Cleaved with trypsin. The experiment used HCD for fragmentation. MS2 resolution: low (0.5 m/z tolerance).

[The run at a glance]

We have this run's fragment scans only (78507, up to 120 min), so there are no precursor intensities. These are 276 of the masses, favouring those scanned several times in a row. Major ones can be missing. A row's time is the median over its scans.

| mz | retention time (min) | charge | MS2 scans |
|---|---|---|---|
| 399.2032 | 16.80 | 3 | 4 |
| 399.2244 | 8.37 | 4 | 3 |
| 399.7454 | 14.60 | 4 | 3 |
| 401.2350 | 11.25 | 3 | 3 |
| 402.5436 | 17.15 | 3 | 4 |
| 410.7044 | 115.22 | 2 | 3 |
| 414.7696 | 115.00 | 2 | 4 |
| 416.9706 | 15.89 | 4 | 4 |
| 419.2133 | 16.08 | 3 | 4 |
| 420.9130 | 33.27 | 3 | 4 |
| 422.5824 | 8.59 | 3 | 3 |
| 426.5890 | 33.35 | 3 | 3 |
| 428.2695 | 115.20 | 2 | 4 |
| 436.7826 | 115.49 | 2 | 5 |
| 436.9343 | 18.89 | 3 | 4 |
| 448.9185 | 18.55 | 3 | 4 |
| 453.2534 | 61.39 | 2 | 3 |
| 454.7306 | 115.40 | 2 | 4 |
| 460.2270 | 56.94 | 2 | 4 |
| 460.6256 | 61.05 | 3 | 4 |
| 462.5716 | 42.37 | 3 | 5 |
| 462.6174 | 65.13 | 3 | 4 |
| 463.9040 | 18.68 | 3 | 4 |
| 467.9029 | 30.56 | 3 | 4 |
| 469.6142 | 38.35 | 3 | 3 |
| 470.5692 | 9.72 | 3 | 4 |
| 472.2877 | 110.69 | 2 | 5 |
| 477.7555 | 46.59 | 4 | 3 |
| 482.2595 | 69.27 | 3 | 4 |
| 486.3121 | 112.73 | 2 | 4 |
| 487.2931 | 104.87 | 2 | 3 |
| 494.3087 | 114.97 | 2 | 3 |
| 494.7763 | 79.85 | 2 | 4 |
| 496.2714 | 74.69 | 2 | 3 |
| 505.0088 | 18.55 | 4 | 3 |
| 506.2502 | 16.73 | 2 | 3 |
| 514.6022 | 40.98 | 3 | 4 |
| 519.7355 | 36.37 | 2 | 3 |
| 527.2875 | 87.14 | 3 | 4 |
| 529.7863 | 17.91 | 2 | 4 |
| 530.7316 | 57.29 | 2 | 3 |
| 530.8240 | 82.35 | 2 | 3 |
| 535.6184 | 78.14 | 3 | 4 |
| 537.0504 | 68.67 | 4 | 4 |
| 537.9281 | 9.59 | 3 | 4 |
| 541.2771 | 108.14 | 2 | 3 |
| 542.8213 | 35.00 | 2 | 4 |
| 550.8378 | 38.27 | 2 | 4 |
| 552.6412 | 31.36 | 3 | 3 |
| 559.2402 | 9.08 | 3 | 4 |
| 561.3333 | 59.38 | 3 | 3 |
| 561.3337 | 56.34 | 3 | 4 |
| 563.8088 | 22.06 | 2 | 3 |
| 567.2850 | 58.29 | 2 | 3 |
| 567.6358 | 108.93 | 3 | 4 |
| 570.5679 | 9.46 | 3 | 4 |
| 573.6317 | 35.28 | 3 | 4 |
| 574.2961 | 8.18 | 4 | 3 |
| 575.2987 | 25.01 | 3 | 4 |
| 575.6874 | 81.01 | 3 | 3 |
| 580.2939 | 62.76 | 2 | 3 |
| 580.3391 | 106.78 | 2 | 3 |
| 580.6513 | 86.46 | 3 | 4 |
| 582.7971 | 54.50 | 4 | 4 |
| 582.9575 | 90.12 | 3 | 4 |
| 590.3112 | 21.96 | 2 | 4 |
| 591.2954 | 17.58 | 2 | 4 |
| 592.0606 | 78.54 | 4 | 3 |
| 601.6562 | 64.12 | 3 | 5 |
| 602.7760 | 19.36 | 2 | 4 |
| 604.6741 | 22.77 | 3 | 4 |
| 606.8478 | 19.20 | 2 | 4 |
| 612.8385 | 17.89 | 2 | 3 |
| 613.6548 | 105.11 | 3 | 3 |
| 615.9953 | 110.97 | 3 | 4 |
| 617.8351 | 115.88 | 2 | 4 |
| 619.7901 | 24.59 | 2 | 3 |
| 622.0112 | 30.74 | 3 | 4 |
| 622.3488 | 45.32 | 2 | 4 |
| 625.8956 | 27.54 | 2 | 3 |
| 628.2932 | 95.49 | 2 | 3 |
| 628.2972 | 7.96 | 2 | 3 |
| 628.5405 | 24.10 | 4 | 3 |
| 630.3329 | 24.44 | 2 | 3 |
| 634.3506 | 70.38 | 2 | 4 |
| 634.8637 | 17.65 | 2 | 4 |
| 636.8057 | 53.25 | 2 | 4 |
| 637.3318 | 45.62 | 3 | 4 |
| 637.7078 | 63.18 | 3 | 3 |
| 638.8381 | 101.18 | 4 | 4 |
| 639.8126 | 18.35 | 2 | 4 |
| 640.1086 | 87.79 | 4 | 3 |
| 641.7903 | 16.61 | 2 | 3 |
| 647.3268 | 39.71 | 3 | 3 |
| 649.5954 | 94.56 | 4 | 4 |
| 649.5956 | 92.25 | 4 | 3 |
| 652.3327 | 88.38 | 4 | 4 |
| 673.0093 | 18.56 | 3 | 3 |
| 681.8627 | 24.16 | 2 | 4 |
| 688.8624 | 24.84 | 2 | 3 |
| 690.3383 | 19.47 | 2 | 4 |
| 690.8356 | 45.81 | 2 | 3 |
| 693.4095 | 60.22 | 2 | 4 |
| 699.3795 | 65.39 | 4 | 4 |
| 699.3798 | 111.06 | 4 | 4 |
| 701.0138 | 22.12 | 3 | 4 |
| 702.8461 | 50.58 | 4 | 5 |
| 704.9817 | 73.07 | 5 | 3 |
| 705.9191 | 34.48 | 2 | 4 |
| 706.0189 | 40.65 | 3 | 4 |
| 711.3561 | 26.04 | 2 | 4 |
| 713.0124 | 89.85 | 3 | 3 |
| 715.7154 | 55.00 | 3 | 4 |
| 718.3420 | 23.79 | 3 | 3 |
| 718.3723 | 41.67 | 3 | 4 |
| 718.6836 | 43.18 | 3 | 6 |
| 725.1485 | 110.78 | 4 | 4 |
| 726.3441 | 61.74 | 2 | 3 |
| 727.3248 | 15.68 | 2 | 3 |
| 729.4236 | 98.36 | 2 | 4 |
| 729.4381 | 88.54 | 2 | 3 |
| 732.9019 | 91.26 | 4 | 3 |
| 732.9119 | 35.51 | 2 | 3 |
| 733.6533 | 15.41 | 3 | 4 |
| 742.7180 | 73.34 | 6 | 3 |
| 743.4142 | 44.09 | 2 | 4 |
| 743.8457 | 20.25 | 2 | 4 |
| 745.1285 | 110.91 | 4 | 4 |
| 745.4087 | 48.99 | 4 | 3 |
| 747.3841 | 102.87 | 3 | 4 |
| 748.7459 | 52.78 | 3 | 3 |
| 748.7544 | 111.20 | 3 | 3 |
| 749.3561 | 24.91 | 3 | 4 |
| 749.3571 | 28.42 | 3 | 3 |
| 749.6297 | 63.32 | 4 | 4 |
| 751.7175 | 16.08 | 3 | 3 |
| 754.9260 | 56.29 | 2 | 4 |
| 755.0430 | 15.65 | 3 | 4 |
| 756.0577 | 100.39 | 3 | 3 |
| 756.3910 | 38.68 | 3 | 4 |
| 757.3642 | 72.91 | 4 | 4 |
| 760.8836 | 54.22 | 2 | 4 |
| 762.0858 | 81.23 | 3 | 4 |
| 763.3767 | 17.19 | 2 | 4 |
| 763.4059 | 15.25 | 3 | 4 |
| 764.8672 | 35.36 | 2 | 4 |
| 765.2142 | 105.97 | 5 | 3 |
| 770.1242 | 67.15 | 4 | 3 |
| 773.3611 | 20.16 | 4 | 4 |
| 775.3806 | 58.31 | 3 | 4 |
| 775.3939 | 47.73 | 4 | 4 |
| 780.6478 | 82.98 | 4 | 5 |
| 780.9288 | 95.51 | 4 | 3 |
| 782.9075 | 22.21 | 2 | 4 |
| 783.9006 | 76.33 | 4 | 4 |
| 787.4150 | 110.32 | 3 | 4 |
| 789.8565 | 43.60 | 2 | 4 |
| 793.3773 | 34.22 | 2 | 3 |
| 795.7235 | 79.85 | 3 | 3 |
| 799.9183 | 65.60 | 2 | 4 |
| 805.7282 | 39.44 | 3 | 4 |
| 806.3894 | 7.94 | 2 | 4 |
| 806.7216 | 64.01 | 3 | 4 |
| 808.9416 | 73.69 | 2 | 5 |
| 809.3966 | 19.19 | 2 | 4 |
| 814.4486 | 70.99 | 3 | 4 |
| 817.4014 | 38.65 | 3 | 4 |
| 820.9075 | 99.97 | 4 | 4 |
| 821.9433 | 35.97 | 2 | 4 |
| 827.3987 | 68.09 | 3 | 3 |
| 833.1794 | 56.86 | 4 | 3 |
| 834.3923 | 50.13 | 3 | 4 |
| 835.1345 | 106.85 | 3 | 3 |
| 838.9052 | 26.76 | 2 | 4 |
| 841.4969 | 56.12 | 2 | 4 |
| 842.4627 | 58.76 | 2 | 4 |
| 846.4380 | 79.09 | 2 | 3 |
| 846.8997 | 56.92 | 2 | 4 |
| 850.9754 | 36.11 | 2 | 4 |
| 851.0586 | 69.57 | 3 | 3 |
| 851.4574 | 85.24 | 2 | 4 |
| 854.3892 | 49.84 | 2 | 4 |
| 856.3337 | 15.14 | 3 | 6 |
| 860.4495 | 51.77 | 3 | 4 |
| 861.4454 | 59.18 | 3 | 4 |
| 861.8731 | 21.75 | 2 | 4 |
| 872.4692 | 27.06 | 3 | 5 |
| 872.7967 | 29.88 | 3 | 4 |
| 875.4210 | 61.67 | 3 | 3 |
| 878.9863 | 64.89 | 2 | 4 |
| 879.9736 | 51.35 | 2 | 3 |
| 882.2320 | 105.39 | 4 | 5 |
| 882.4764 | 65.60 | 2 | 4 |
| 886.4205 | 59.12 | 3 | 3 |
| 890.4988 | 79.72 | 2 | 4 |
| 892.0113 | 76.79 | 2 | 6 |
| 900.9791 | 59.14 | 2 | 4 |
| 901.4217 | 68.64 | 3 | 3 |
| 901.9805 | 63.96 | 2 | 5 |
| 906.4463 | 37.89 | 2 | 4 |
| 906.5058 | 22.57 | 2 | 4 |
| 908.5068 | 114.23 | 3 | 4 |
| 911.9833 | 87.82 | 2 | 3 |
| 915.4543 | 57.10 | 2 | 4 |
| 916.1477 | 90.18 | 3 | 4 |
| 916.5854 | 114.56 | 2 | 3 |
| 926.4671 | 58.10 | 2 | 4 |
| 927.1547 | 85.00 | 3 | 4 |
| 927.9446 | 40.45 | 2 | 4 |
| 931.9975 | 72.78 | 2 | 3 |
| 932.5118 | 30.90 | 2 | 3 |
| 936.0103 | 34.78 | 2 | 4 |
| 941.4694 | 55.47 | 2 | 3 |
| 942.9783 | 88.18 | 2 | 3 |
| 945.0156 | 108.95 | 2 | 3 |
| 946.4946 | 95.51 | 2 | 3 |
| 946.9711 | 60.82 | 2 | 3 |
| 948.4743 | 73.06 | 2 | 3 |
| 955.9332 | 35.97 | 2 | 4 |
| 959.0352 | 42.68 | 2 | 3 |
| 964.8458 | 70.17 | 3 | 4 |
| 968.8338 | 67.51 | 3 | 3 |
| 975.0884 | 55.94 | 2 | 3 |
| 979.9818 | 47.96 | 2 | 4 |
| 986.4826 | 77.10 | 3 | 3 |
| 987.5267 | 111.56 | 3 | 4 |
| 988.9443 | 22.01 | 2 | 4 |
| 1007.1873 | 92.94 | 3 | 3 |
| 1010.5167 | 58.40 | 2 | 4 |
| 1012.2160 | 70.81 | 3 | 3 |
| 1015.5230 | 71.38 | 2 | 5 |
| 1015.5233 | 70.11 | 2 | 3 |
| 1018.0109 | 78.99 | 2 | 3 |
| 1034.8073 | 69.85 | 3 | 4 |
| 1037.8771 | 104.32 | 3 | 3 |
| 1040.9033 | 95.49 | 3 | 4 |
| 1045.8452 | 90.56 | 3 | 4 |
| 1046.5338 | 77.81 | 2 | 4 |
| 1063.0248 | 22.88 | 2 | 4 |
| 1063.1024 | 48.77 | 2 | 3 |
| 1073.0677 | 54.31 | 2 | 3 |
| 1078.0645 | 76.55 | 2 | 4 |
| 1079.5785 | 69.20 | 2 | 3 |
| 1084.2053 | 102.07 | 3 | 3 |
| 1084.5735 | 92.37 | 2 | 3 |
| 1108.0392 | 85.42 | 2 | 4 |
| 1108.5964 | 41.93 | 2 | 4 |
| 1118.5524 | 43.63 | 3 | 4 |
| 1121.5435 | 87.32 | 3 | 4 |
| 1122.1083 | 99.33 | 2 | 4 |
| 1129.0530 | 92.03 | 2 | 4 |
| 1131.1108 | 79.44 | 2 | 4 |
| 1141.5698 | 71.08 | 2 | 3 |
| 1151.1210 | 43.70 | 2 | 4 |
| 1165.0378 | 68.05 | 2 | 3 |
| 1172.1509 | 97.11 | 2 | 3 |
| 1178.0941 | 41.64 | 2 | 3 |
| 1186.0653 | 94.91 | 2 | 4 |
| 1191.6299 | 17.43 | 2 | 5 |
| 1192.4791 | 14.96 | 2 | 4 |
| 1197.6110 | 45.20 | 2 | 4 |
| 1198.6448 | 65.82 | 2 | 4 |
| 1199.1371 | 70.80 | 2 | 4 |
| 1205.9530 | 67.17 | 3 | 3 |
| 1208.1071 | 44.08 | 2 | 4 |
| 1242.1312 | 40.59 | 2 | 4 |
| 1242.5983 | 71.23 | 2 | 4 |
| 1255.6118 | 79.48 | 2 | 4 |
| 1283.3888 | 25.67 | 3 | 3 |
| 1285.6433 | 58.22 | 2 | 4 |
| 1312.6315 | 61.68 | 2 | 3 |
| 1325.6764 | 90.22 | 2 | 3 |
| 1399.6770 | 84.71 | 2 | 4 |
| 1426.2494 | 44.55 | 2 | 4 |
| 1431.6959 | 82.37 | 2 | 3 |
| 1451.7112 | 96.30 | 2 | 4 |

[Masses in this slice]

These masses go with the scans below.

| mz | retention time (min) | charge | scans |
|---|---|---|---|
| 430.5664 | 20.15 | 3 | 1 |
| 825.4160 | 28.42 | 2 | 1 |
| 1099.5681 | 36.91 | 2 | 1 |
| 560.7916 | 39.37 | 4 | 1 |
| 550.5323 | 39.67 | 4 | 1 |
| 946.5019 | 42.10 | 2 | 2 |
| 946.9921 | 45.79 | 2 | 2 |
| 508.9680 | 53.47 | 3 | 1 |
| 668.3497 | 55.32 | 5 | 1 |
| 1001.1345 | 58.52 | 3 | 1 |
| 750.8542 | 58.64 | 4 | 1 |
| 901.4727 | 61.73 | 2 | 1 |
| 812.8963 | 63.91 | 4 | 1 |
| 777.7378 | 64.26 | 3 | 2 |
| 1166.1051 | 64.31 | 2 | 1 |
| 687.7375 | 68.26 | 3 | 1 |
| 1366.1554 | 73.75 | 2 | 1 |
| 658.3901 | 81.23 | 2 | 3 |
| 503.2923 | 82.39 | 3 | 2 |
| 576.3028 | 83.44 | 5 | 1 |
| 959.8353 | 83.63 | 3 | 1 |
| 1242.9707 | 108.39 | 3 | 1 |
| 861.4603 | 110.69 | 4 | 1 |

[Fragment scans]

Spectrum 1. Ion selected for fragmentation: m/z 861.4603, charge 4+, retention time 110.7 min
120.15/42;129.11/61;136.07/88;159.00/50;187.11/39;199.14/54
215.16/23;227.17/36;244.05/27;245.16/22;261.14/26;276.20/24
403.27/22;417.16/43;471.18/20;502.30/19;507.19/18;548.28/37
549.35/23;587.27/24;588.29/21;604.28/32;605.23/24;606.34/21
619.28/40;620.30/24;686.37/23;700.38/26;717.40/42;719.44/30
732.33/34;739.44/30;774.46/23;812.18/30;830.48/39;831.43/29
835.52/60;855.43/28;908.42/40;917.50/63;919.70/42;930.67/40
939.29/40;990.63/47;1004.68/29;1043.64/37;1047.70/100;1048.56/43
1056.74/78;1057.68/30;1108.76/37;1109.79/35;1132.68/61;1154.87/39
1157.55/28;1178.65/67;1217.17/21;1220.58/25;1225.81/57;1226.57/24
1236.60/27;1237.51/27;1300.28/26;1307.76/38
Leading candidate: QAEFQILYGEGINFYGELVDLGVKEKLIEK
Confidence: 90%
Peak assignments:
immonium F: 120.15
y1-H2O: 129.11
immonium Y: 136.07
y2: 276.20
y4: 502.30
b5-NH3: 587.27
b5: 604.28
b6-NH3: 700.38
b6: 717.40
b7: 830.48
y15++: 835.52
y16++: 917.50
y17++: 990.63
y9: 1043.64
y18++: 1047.70
b28+++: 1056.74
y20++: 1132.68
y22++: 1225.81
b11: 1236.60

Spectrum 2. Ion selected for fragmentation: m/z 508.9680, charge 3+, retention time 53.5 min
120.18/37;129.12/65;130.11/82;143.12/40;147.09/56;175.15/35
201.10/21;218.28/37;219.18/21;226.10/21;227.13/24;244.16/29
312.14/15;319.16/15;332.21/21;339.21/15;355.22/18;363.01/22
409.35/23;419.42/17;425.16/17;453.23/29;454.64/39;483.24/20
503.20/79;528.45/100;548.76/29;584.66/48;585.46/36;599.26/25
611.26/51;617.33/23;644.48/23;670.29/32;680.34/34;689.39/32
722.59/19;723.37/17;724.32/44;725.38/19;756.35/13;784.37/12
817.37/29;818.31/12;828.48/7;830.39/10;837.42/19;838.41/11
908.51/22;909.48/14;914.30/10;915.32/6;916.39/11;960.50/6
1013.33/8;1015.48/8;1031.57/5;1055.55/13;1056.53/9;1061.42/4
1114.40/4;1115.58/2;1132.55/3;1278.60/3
Leading candidate: QDIIFAILKQHAK
Confidence: 99%
Peak assignments:
immonium F: 120.18
y1-H2O: 129.12
y1: 147.09
y2-NH3: 201.10
y2: 218.28
b2-H2O: 226.10
b2-NH3: 227.13
b2: 244.16
b3-H2O: 339.21
y3: 355.22
y6++: 363.01
y7++: 419.42
b4-NH3: 453.23
y8++: 454.64
y4: 483.24
prec-H2O+++: 503.20
y9++: 528.45
y10++: 584.66
b5-H2O: 599.26
y5: 611.26
b5: 617.33
y6: 724.32
y6 isotope: 725.38
y7: 837.42
y7 isotope: 838.41
y8: 908.51
y8 isotope: 909.48
y9: 1055.55
y9 isotope: 1056.53

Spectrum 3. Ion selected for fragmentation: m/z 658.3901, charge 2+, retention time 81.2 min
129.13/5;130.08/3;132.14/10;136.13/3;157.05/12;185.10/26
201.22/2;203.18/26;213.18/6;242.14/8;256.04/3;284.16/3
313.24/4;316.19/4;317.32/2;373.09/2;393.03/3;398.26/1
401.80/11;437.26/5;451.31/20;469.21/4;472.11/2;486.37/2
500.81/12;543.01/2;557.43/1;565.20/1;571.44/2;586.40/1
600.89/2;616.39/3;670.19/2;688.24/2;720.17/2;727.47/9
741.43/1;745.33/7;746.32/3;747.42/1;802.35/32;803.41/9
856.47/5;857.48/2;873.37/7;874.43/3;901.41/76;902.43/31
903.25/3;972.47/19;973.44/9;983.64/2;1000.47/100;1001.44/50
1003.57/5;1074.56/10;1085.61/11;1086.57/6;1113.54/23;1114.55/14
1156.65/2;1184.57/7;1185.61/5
Leading candidate: RLQAFEGVVIAI
Confidence: 99%
Peak assignments:
a1: 129.13
y1: 132.14
y2-H2O: 185.10
y2: 203.18
a2: 242.14
y3: 316.19
b7++: 401.80
b8++ or b4-H2O: 451.31
b4: 469.21
b9++: 500.81
b5: 616.39
b6: 745.33
b6 isotope: 746.32
b7: 802.35
b7 isotope: 803.41
a8: 873.37
b8: 901.41
b8 isotope: 902.43
a9: 972.47
b9: 1000.47
b9 isotope: 1001.44
a10: 1085.61
b10: 1113.54
b10 isotope: 1114.55
b11: 1184.57
b11 isotope: 1185.61

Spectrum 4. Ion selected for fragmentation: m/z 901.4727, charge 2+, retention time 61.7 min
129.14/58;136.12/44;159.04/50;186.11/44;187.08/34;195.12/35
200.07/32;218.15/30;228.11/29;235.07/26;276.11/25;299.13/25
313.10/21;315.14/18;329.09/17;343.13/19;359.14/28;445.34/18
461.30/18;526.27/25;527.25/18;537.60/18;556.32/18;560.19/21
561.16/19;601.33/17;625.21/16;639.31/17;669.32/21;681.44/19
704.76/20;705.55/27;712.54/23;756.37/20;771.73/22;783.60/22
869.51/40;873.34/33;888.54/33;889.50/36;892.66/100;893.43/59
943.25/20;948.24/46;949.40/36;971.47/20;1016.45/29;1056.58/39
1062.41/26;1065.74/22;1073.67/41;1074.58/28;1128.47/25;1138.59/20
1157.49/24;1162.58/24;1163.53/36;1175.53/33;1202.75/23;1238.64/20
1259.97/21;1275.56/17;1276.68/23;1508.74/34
Leading candidate: HGVTMLTLGQYLQ(deam)PSR
Confidence: 75%
Not ruled out: HGVTMLTLGQ(deam)YLQPSR (prob. 10%)
The fragments leave the site open.
Peak assignments under the best match:
immonium Y: 136.12
b2: 195.12
b3-H2O: 276.11
y3: 359.14
b5: 526.27
y5: 601.33
b6: 639.31
prec-H2O++: 892.66
y8: 949.40
y9: 1062.41
y10: 1163.53
y11: 1276.68
y13: 1508.74

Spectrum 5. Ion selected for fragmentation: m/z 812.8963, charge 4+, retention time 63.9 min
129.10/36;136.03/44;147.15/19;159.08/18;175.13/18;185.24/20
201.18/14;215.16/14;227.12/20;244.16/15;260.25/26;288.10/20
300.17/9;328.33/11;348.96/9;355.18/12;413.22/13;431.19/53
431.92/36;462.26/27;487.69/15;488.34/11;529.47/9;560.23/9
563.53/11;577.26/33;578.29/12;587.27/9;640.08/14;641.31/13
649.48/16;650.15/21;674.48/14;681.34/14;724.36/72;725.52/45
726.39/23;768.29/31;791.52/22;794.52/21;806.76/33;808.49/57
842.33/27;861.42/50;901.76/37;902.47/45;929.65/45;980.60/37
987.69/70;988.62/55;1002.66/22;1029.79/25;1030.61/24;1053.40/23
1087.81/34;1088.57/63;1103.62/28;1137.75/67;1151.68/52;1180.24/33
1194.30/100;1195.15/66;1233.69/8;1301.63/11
Leading candidate: TWESYHLIRDSMRGDTPEVLHFDISSR isolated at M+1
Confidence: 99%
Peak assignments:
immonium Y: 136.03
immonium W: 159.08
y1: 175.13
y2-H2O: 244.16
a2: 260.25
b2: 288.10
y3: 348.96
y7++: 431.19
y4: 462.26
y8++: 487.69
y5-NH3: 560.23
y5: 577.26
y5 isotope: 578.29
y6: 724.36
prec-H2O++++: 808.49
b21+++: 842.33
y7: 861.42
b23+++: 929.65
y25+++: 987.69
b18++: 1087.81
b19++: 1137.75
b20++: 1194.30
b10: 1301.63

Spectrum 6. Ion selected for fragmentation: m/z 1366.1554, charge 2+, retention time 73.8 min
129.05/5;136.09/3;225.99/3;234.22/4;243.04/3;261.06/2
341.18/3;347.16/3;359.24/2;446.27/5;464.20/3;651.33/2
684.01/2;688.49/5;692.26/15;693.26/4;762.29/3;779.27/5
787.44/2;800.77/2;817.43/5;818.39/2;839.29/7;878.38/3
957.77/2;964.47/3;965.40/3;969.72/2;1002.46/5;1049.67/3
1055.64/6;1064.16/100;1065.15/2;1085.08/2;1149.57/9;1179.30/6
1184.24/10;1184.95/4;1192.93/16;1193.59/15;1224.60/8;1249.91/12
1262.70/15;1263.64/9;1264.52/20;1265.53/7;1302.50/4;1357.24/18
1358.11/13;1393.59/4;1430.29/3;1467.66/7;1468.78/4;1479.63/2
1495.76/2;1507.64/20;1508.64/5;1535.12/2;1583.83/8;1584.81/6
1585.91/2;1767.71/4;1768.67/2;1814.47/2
Leading candidate: SGYRIDFYFDENPYFENKVLSK
Confidence: 99%
Peak assignments:
y1-H2O: 129.05
immonium Y: 136.09
y2: 234.22
y3: 347.16
b4: 464.20
y6: 688.49
b6: 692.26
b6 isotope: 693.26
y7: 817.43
y7 isotope: 818.39
b7: 839.29
y8: 964.47
b8: 1002.46
b9: 1149.57
b19-H2O++: 1184.24
b19++: 1192.93
y10: 1224.60
b20++: 1249.91
b10: 1264.52
b10 isotope: 1265.53
prec-H2O++: 1357.24
b11: 1393.59
y12: 1467.66
y12 isotope: 1468.78
a12: 1479.63
b12: 1507.64
b12 isotope: 1508.64
b14: 1767.71
b14 isotope: 1768.67

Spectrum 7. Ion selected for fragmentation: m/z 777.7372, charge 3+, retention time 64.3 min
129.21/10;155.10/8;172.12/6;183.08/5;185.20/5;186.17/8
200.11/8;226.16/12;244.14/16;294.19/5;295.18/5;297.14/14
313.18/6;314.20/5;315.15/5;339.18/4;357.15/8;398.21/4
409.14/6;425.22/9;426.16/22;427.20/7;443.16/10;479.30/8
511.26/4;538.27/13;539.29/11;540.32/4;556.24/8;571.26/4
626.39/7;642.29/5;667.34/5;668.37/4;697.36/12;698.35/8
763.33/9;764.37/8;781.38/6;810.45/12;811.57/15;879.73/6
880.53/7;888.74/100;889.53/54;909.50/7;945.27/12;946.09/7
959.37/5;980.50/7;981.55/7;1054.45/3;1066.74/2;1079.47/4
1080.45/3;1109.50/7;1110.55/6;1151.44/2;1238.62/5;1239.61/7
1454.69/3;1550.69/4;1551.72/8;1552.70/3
Leading candidate: QANELPGAPSQEEAVIAFGKFK
Confidence: 99%
Peak assignments:
a2: 172.12
b2-NH3: 183.08
b2: 200.11
y2: 294.19
b3-NH3: 297.14
b4-H2O: 425.22
b4-NH3: 426.16
b4-NH3 isotope: 427.20
b4: 443.16
y4: 479.30
b5-H2O or b11-H2O++: 538.27
b5: 556.24
y5: 626.39
y6: 697.36
b8-H2O: 763.33
b8: 781.38
y7: 810.45
y15++: 811.57
y17++: 888.74
y8: 909.50
y18++: 945.27
y9: 980.50
y20++: 1066.74
y10: 1109.50
y11: 1238.62
y14: 1550.69

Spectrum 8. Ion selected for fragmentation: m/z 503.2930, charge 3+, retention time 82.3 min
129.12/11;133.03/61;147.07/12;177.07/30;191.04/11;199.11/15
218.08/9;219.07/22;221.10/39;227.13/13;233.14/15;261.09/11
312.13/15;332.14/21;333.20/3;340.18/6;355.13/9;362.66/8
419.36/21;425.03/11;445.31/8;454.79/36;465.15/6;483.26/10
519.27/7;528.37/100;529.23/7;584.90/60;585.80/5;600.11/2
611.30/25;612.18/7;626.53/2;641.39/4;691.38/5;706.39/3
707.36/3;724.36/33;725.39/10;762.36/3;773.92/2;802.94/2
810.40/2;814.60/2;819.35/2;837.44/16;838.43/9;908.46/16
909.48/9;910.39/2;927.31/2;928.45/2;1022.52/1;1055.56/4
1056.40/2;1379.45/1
Relative to scan 2, this peptide measures about 17.03 Da lighter. The peaks in common include that scan's y6++, y7, y7++, y8, y8++, y9, y9++ and y10++. Shifted by that mass: scan 2's b5 to 600.11.
Leading candidate: (pyro)-QDIIFAILKQHAK
Confidence: 99%
Peak assignments:
y1-H2O: 129.12
y1: 147.07
a2: 199.11
y2: 218.08
b2 or b4++: 227.13
a3: 312.13
b3: 340.18
y3: 355.13
y6++: 362.66
y7++: 419.36
y8++: 454.79
y4-H2O: 465.15
y4: 483.26
y9-H2O++: 519.27
y9++: 528.37
y10++: 584.90
b5: 600.11
y5: 611.30
y5 isotope: 612.18
y11++: 641.39
y6: 724.36
y6 isotope: 725.39
y7: 837.44
y7 isotope: 838.43
y8: 908.46
y8 isotope: 909.48
y9: 1055.56
y9 isotope: 1056.40

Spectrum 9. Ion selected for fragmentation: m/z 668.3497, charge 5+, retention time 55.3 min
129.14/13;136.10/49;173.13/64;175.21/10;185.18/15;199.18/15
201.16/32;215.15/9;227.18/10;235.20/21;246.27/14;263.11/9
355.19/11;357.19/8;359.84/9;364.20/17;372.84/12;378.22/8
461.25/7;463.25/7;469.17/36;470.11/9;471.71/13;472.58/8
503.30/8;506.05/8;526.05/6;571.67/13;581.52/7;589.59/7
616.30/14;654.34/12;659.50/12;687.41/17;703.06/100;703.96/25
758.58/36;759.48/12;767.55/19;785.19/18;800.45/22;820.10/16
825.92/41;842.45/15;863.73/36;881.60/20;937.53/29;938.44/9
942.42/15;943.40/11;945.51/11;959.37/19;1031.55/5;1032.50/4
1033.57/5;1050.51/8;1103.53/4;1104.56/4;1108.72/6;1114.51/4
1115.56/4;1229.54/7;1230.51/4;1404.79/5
Leading candidate: SLYVDTAPM(ox)RGQIQDIEPEQIHLAIKEAR
Confidence: 99%
Peak assignments:
immonium Y: 136.10
a2: 173.13
y1: 175.21
b2: 201.16
y2: 246.27
y3-H2O: 357.19
b3: 364.20
b4: 463.25
y8++: 469.17
y4: 503.30
y9++: 526.05
y5: 616.30
y11++: 654.34
y6: 687.41
y12++: 703.06
y13++: 767.55
y7: 800.45
y22+++: 863.73
y15++: 881.60
y8: 937.53
y8 isotope: 938.44
y16++: 945.51
b27+++: 1031.55
y9-NH3: 1033.57
y9: 1050.51
y12: 1404.79

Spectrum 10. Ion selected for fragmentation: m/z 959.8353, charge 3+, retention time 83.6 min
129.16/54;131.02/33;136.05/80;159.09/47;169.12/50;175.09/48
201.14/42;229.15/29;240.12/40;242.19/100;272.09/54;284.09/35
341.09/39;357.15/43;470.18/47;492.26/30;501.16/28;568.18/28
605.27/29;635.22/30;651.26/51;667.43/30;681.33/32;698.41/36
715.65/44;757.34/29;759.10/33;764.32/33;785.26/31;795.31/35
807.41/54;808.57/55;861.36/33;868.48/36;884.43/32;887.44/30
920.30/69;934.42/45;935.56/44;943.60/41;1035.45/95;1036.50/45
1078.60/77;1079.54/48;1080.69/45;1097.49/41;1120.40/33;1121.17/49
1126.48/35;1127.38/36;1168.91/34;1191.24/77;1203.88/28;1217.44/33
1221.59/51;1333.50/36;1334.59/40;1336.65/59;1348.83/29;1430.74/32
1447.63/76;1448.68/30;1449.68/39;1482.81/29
Leading candidate: no peptide assigned

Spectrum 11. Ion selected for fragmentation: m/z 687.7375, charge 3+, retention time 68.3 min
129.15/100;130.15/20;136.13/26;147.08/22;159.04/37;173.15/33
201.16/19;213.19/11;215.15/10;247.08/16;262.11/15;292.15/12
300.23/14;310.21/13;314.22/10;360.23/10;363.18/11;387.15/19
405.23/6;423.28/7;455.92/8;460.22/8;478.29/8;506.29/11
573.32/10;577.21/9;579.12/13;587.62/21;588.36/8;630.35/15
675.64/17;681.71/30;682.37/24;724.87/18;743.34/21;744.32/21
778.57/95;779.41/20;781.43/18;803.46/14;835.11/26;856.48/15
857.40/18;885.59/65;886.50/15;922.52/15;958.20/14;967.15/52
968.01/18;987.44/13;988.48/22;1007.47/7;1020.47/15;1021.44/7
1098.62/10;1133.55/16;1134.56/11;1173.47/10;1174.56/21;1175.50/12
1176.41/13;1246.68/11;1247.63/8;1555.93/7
Leading candidate: KYTLPVLILTARDTLTDK
Confidence: 99%
Peak assignments:
y1-H2O: 129.15
immonium Y: 136.13
y1: 147.08
y2: 262.11
b2: 292.15
y3: 363.18
b8-H2O++: 455.92
y8++: 460.22
a4: 478.29
b4: 506.29
y5: 577.21
prec-H2O+++: 681.71
b13++: 743.34
y14++: 778.57
y15++: 835.11
y16++: 885.59
b17++ or y17-H2O++: 958.20
y17++: 967.15
y9: 1020.47
y9 isotope: 1021.44
y10: 1133.55
y10 isotope: 1134.56
y11: 1246.68
y11 isotope: 1247.63
y14: 1555.93

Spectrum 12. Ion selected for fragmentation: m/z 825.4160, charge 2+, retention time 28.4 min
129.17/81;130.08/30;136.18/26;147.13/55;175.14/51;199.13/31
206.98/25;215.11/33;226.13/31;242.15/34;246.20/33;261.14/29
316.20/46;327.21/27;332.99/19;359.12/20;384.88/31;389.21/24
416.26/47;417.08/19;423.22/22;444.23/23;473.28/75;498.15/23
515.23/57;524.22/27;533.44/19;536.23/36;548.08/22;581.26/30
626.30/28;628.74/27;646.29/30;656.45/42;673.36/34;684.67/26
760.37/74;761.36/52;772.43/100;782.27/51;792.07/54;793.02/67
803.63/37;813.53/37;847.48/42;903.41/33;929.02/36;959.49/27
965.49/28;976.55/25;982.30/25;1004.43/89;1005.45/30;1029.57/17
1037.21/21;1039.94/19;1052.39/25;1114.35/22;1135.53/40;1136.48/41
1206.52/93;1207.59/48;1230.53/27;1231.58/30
Leading candidate: SDLQAMTMPTTPTKK
Confidence: 99%
Peak assignments:
y1: 147.13
a2: 175.14
b3: 316.20
y3-NH3: 359.12
b4: 444.23
y4: 473.28
b5-NH3: 498.15
b5: 515.23
b6: 646.29
y7: 772.43
y8: 903.41
y9: 1004.43
y9 isotope: 1005.45
y10: 1135.53
y11: 1206.52
y11 isotope: 1207.59

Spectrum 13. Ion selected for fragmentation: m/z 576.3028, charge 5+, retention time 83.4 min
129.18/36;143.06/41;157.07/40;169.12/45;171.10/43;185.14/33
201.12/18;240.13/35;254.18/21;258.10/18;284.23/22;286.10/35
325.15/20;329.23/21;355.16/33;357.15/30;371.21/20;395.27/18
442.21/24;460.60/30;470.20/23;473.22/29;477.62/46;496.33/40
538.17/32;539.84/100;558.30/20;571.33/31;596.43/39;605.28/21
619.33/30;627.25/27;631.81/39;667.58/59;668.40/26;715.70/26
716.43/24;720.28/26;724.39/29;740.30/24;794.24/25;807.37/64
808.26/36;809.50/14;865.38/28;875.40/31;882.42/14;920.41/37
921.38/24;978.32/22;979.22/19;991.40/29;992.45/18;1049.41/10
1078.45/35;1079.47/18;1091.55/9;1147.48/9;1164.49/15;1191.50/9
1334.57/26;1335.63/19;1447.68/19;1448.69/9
Leading candidate: not identified

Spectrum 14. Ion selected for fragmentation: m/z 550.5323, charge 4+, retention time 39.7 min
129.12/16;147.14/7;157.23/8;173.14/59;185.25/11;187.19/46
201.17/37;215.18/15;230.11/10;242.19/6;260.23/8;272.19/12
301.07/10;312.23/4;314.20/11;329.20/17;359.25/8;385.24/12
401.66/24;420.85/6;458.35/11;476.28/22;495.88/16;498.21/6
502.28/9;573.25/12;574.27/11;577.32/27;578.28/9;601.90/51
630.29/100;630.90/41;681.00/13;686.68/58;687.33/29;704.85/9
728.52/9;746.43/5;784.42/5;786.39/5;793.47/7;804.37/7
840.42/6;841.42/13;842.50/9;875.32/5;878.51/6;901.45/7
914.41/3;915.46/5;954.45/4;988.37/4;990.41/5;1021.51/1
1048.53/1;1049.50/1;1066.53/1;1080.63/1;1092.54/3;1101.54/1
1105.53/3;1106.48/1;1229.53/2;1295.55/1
Leading candidate: TLNDAVEVKHADN(deam)TLTFGPR
Confidence: 95%
Peak assignments:
a2: 187.19
b2: 215.18
y2: 272.19
y3 or b3: 329.20
y4-H2O: 458.35
y4: 476.28
b5-NH3: 498.21
y5: 577.32
y5 isotope: 578.28
b13++: 704.85
b14-H2O++: 746.43
y14-H2O++: 784.42
y14++: 793.47
y16++: 878.51
y9: 1021.51
y10: 1092.54
y11: 1229.53

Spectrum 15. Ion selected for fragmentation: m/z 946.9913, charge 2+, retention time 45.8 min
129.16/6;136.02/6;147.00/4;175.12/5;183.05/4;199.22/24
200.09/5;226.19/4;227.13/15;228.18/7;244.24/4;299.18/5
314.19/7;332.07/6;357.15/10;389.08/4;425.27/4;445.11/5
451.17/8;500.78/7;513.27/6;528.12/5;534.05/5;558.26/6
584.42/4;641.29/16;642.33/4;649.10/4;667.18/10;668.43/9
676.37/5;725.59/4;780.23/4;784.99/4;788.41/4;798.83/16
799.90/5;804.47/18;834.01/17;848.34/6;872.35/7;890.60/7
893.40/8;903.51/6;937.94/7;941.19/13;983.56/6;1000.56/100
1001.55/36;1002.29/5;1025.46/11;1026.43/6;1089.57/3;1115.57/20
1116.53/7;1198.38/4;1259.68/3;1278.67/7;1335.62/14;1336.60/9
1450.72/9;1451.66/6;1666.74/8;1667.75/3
Leading candidate: LLSEN(deam)GYDPVYGARPLK
Confidence: 98%
Peak assignments:
y1-H2O: 129.16
immonium Y: 136.02
y1: 147.00
a2: 199.22
b2: 227.13
b3: 314.19
y3: 357.15
b4-H2O: 425.27
y9++: 500.78
y4: 513.27
b5: 558.26
y5: 584.42
y6: 641.29
y6 isotope: 642.33
y7: 804.47
y15++: 834.01
y16++: 890.60
b8: 893.40
y8: 903.51
prec-H2O++: 937.94
y9-NH3: 983.56
y9: 1000.56
y9 isotope: 1001.55
b10: 1089.57
y10: 1115.57
y10 isotope: 1116.53
y11: 1278.67
y12: 1335.62
y12 isotope: 1336.60
y13: 1450.72
y13 isotope: 1451.66
y15: 1666.74
y15 isotope: 1667.75

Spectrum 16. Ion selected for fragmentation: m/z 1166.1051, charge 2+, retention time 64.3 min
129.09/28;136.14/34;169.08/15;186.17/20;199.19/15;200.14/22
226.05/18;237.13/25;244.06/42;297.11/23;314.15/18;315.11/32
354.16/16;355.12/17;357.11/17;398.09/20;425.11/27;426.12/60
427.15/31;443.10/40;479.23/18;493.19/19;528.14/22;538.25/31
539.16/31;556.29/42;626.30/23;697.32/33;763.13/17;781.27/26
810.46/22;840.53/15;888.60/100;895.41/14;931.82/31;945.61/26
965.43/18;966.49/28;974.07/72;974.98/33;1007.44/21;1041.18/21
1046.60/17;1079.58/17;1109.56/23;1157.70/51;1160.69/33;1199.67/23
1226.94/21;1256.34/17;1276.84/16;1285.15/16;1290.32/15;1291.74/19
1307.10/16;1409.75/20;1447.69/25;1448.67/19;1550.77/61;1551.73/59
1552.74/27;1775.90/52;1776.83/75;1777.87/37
Same neutral mass as scan 7, at another charge and at about the same time. Recurring here: scan 7's b8, y4, y5, y6, y7, y10, y14 and y17++.
Leading candidate: QANELPGAPSQEEAVIAFGKFK
Confidence: 99%
Peak assignments:
y1-H2O: 129.09
b2: 200.14
b3-NH3: 297.11
b3: 314.15
b4-H2O: 425.11
b4-NH3: 426.12
b4: 443.10
y4: 479.23
a5: 528.14
b5-H2O: 538.25
b5-NH3: 539.16
b5: 556.29
y5: 626.30
y6: 697.32
b8: 781.27
y7: 810.46
y17++: 888.60
b10: 965.43
y10: 1109.56
y14: 1550.77
y14 isotope: 1551.73
y17: 1775.90

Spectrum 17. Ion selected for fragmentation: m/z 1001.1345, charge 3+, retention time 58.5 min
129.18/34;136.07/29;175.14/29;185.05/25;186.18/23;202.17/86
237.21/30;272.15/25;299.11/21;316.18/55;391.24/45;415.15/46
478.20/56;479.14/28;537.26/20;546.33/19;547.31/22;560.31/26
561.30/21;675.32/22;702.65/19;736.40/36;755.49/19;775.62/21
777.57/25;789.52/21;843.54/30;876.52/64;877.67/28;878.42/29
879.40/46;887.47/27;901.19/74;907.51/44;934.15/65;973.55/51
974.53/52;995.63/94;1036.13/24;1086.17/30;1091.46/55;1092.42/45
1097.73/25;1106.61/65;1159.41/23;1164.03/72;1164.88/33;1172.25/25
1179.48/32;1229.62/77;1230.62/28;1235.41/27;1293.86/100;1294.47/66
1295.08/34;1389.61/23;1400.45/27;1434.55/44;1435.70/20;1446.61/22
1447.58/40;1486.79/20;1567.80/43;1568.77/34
Leading candidate: SNNVEMDWVLKHTGPN(deam)SPDTANDGFVR
Confidence: 55%
Peak assignments:
y1: 175.14
b2-NH3: 185.05
b2: 202.17
b3-NH3: 299.11
b3: 316.18
b4: 415.15
y4: 478.20
y10++: 546.33
b6: 675.32
y16++: 843.54
y8: 879.40
y17++: 907.51
y25+++: 934.15
y10: 1091.46
y10 isotope: 1092.42
y20-H2O++: 1097.73
y20++: 1106.61
y21++: 1164.03
y22++: 1229.62
y23++: 1293.86
y25++: 1400.45
y14: 1447.58

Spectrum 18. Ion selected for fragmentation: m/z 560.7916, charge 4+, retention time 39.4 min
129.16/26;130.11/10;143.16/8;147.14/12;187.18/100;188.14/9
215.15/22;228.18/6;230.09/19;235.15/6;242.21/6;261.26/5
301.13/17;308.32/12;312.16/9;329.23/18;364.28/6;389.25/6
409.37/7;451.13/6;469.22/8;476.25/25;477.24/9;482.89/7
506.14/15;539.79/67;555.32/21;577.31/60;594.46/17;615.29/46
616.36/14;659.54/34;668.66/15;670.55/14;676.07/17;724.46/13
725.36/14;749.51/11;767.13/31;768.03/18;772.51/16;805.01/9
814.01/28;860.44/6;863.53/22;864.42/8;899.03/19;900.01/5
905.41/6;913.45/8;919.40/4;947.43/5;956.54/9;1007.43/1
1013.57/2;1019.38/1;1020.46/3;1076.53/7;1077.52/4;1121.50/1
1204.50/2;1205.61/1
Compared with scan 14, the neutral mass is about 41.04 Da heavier. Shared peaks include that scan's b2, y4 and y5. Shifted by that mass, divided by the ion's charge: scan 14's y14++ to 814.01, y16++ to 899.03.
Leading candidate: TLNDAVEVK(ac)HADNTLTFGPR
Confidence: 70%
Peak assignments:
a2: 187.18
b2: 215.15
a3: 301.13
b3-NH3 or y3-NH3: 312.16
y3 or b3: 329.23
y4: 476.25
y4 isotope: 477.24
b15+++: 555.32
y5: 577.31
y11++: 615.29
b12-H2O++: 659.54
b12++: 668.66
y18+++: 676.07
b13++ or b7-H2O: 725.36
y13++: 749.51
b14-H2O++: 767.13
y14-H2O++: 805.01
y14++: 814.01
y15++: 863.53
y16++: 899.03
y8: 905.41
y17++ or b17++: 956.54
y18++: 1013.57
y9: 1020.46

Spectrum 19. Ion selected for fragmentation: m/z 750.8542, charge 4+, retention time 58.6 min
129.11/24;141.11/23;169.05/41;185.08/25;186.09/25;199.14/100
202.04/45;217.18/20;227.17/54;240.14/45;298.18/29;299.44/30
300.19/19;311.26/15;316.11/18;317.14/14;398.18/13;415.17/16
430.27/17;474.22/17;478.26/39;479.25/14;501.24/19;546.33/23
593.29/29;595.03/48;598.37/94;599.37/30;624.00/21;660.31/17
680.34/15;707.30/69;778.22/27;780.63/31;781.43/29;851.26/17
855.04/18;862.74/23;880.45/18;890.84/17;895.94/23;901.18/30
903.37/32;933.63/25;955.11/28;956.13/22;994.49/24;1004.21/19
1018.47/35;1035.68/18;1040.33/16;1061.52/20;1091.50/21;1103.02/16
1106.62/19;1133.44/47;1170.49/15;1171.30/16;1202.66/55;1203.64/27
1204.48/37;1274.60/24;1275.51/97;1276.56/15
Leading candidate: SNNVEMDWVLKHTGPNSPDTANDGFVR
Confidence: 90%
Peak assignments:
b2-NH3: 185.08
b2: 202.04
y4++: 240.14
b3: 316.11
b4-NH3: 398.18
b4: 415.17
y4: 478.26
y4 isotope: 479.25
y10++: 546.33
y5: 593.29
y6: 707.30
y7 or b13++: 778.22
b15++: 855.04
y23+++: 862.74
y24+++: 895.94
y9: 994.49
b18++ or y19-H2O++: 1004.21
b19++: 1061.52
y10: 1091.50
b20-H2O++: 1103.02
b10-H2O: 1170.49
b22++: 1204.48
y12-H2O: 1274.60
y12-NH3: 1275.51
y12-NH3 isotope: 1276.56

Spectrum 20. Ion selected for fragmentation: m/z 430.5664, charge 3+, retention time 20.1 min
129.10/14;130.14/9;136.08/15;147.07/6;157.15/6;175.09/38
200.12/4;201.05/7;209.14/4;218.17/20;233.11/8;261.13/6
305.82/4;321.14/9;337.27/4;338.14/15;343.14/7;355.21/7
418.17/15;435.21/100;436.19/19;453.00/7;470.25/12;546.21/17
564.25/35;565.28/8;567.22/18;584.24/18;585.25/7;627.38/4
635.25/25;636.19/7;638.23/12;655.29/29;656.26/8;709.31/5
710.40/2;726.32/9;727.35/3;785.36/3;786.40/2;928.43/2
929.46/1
Leading candidate: KLLDNAAEPYR
Confidence: 99%
Peak assignments:
immonium Y: 136.08
y1-H2O: 157.15
y1: 175.09
y3++: 218.17
y2-NH3: 321.14
b3-H2O: 337.27
y2: 338.14
b3: 355.21
y3-NH3: 418.17
y3: 435.21
y3 isotope: 436.19
b4: 470.25
y4-H2O: 546.21
y4: 564.25
y4 isotope: 565.28
b5-NH3: 567.22
b5: 584.24
b5 isotope: 585.25
y5: 635.25
y5 isotope: 636.19
b6: 655.29
b6 isotope: 656.26
b7-NH3: 709.31
b7-NH3 isotope: 710.40
b7: 726.32
b7 isotope: 727.35

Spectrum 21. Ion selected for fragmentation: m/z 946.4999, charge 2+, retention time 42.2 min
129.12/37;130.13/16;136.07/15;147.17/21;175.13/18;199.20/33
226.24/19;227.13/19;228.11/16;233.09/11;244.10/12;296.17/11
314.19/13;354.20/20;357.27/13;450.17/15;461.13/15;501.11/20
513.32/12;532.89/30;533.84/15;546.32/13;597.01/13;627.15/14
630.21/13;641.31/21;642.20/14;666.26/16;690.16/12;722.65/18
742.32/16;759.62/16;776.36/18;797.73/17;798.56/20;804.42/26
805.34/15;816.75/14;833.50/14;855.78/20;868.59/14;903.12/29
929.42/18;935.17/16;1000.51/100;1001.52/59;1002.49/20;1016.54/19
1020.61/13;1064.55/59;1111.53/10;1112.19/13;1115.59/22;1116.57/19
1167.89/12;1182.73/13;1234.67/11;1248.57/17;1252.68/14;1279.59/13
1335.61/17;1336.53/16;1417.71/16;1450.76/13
Against scan 15, this peptide measures about 0.98 Da lighter. Shared peaks include that scan's y1, y3, y4, y6, y7, y9, y10 and y12.
Leading candidate: LLSENGYDPVYGARPLK
Confidence: 99%
Peak assignments:
y1-H2O: 129.12
immonium Y: 136.07
y1: 147.17
a2: 199.20
b2: 227.13
b3-H2O: 296.17
b3: 314.19
y3: 357.27
y4: 513.32
y6: 641.31
y7: 804.42
y7 isotope: 805.34
y15++: 833.50
y9: 1000.51
y9 isotope: 1001.52
y10: 1115.59
y10 isotope: 1116.57
y12: 1335.61
y12 isotope: 1336.53

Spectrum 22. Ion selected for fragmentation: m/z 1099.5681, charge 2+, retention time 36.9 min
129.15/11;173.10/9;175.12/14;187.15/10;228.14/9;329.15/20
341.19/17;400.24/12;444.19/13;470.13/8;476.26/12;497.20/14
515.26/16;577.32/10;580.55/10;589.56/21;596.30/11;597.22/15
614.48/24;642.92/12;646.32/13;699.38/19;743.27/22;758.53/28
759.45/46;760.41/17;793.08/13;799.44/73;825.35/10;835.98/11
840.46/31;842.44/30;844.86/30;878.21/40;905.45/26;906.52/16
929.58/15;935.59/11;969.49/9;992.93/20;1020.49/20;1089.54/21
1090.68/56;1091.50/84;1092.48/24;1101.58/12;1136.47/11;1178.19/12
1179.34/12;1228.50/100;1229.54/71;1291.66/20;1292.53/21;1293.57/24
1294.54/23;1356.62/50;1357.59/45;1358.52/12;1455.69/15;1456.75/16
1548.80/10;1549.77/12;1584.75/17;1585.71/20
Compared with scan 14, this peptide measures about 0.98 Da lighter. Recurring here: scan 14's y4, y5, y14++ and y16++.
Leading candidate: TLNDAVEVKHADNTLTFGPR
Confidence: 99%
Peak assignments:
y1: 175.12
a2: 187.15
b3 or y3: 329.15
b4: 444.19
y4: 476.26
b5-H2O: 497.20
b5: 515.26
y5: 577.32
b6-H2O: 596.30
b6-NH3: 597.22
b7: 743.27
y14++: 793.08
b8-NH3: 825.35
b8 or y15++: 842.44
y16++: 878.21
y8: 905.45
y8 isotope: 906.52
y17++ or b17++: 935.59
y18++: 992.93
y9: 1020.49
b10-H2O: 1089.54
prec-H2O++: 1090.68
y10: 1091.50
y10 isotope: 1092.48
y11: 1228.50
y11 isotope: 1229.54
b12: 1293.57
b12 isotope: 1294.54
y12: 1356.62
y12 isotope: 1357.59
y13: 1455.69
y13 isotope: 1456.75
y14: 1584.75
y14 isotope: 1585.71

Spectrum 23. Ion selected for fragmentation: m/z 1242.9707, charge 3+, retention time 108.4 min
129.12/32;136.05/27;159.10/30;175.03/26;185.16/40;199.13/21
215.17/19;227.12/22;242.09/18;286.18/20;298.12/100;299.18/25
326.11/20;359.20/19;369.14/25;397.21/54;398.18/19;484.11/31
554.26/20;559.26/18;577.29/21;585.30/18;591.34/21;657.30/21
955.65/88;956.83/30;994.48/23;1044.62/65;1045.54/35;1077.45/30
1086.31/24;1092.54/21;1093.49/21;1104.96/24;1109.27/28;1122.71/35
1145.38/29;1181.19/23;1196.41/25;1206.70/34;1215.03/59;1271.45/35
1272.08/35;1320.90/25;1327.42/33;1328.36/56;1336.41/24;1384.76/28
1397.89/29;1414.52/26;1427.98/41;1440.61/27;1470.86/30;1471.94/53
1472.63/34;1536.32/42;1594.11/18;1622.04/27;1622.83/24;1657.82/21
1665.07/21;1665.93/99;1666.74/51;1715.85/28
Leading candidate: SPLVSGDESSLLLN(deam)AASTVARPVFTEYQASAFGNVK
Confidence: 25%
Not ruled out: SPLVSGDESSLLLNAASTVARPVFTEYQASAFGN(deam)VK (prob. 5%)
The fragments leave the site open.
Peak assignments under the best match:
y1-H2O: 129.12
immonium Y: 136.05
b2: 185.16
b4++: 199.13
b3: 298.12
a4: 369.14
b4: 397.21
b4 isotope: 398.18
b5: 484.11
y20++: 1086.31
y11-NH3: 1196.41
y23++: 1215.03
y24++: 1271.45
y25++: 1328.36
y26++: 1384.76
y27++: 1427.98
y28++: 1471.94
y29++: 1536.32
y30++: 1594.11
y31++: 1622.04
y15: 1657.82
y32++: 1665.93
y33++ or a18: 1715.85

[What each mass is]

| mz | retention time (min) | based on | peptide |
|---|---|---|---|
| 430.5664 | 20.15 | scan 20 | KLLDNAAEPYR |
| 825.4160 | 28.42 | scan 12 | SDLQAMTMPTTPTKK |
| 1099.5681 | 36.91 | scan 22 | TLNDAVEVKHADNTLTFGPR |
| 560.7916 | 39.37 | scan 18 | TLNDAVEVK(ac)HADNTLTFGPR (uncertain) |
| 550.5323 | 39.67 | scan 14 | TLNDAVEVKHADN(deam)TLTFGPR |
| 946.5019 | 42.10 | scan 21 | LLSENGYDPVYGARPLK |
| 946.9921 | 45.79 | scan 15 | LLSEN(deam)GYDPVYGARPLK |
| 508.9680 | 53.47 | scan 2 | QDIIFAILKQHAK |
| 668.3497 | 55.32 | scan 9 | SLYVDTAPM(ox)RGQIQDIEPEQIHLAIKEAR |
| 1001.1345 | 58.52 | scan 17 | SNNVEMDWVLKHTGPN(deam)SPDTANDGFVR (uncertain) |
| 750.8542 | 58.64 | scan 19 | SNNVEMDWVLKHTGPNSPDTANDGFVR |
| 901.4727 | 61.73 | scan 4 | HGVTMLTLGQYLQ(deam)PSR (site uncertain) |
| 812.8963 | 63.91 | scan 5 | TWESYHLIRDSMRGDTPEVLHFDISSR isolated at M+1 |
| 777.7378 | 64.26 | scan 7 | QANELPGAPSQEEAVIAFGKFK |
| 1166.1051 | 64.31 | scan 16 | QANELPGAPSQEEAVIAFGKFK |
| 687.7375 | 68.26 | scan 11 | KYTLPVLILTARDTLTDK |
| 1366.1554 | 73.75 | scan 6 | SGYRIDFYFDENPYFENKVLSK |
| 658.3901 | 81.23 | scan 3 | RLQAFEGVVIAI |
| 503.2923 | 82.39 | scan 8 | (pyro)-QDIIFAILKQHAK |
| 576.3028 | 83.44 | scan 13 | unknown |
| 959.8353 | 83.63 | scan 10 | unknown |
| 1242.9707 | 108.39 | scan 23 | SPLVSGDESSLLLN(deam)AASTVARPVFTEYQASAFGNVK (only a guess) |
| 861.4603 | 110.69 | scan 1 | QAEFQILYGEGINFYGELVDLGVKEKLIEK |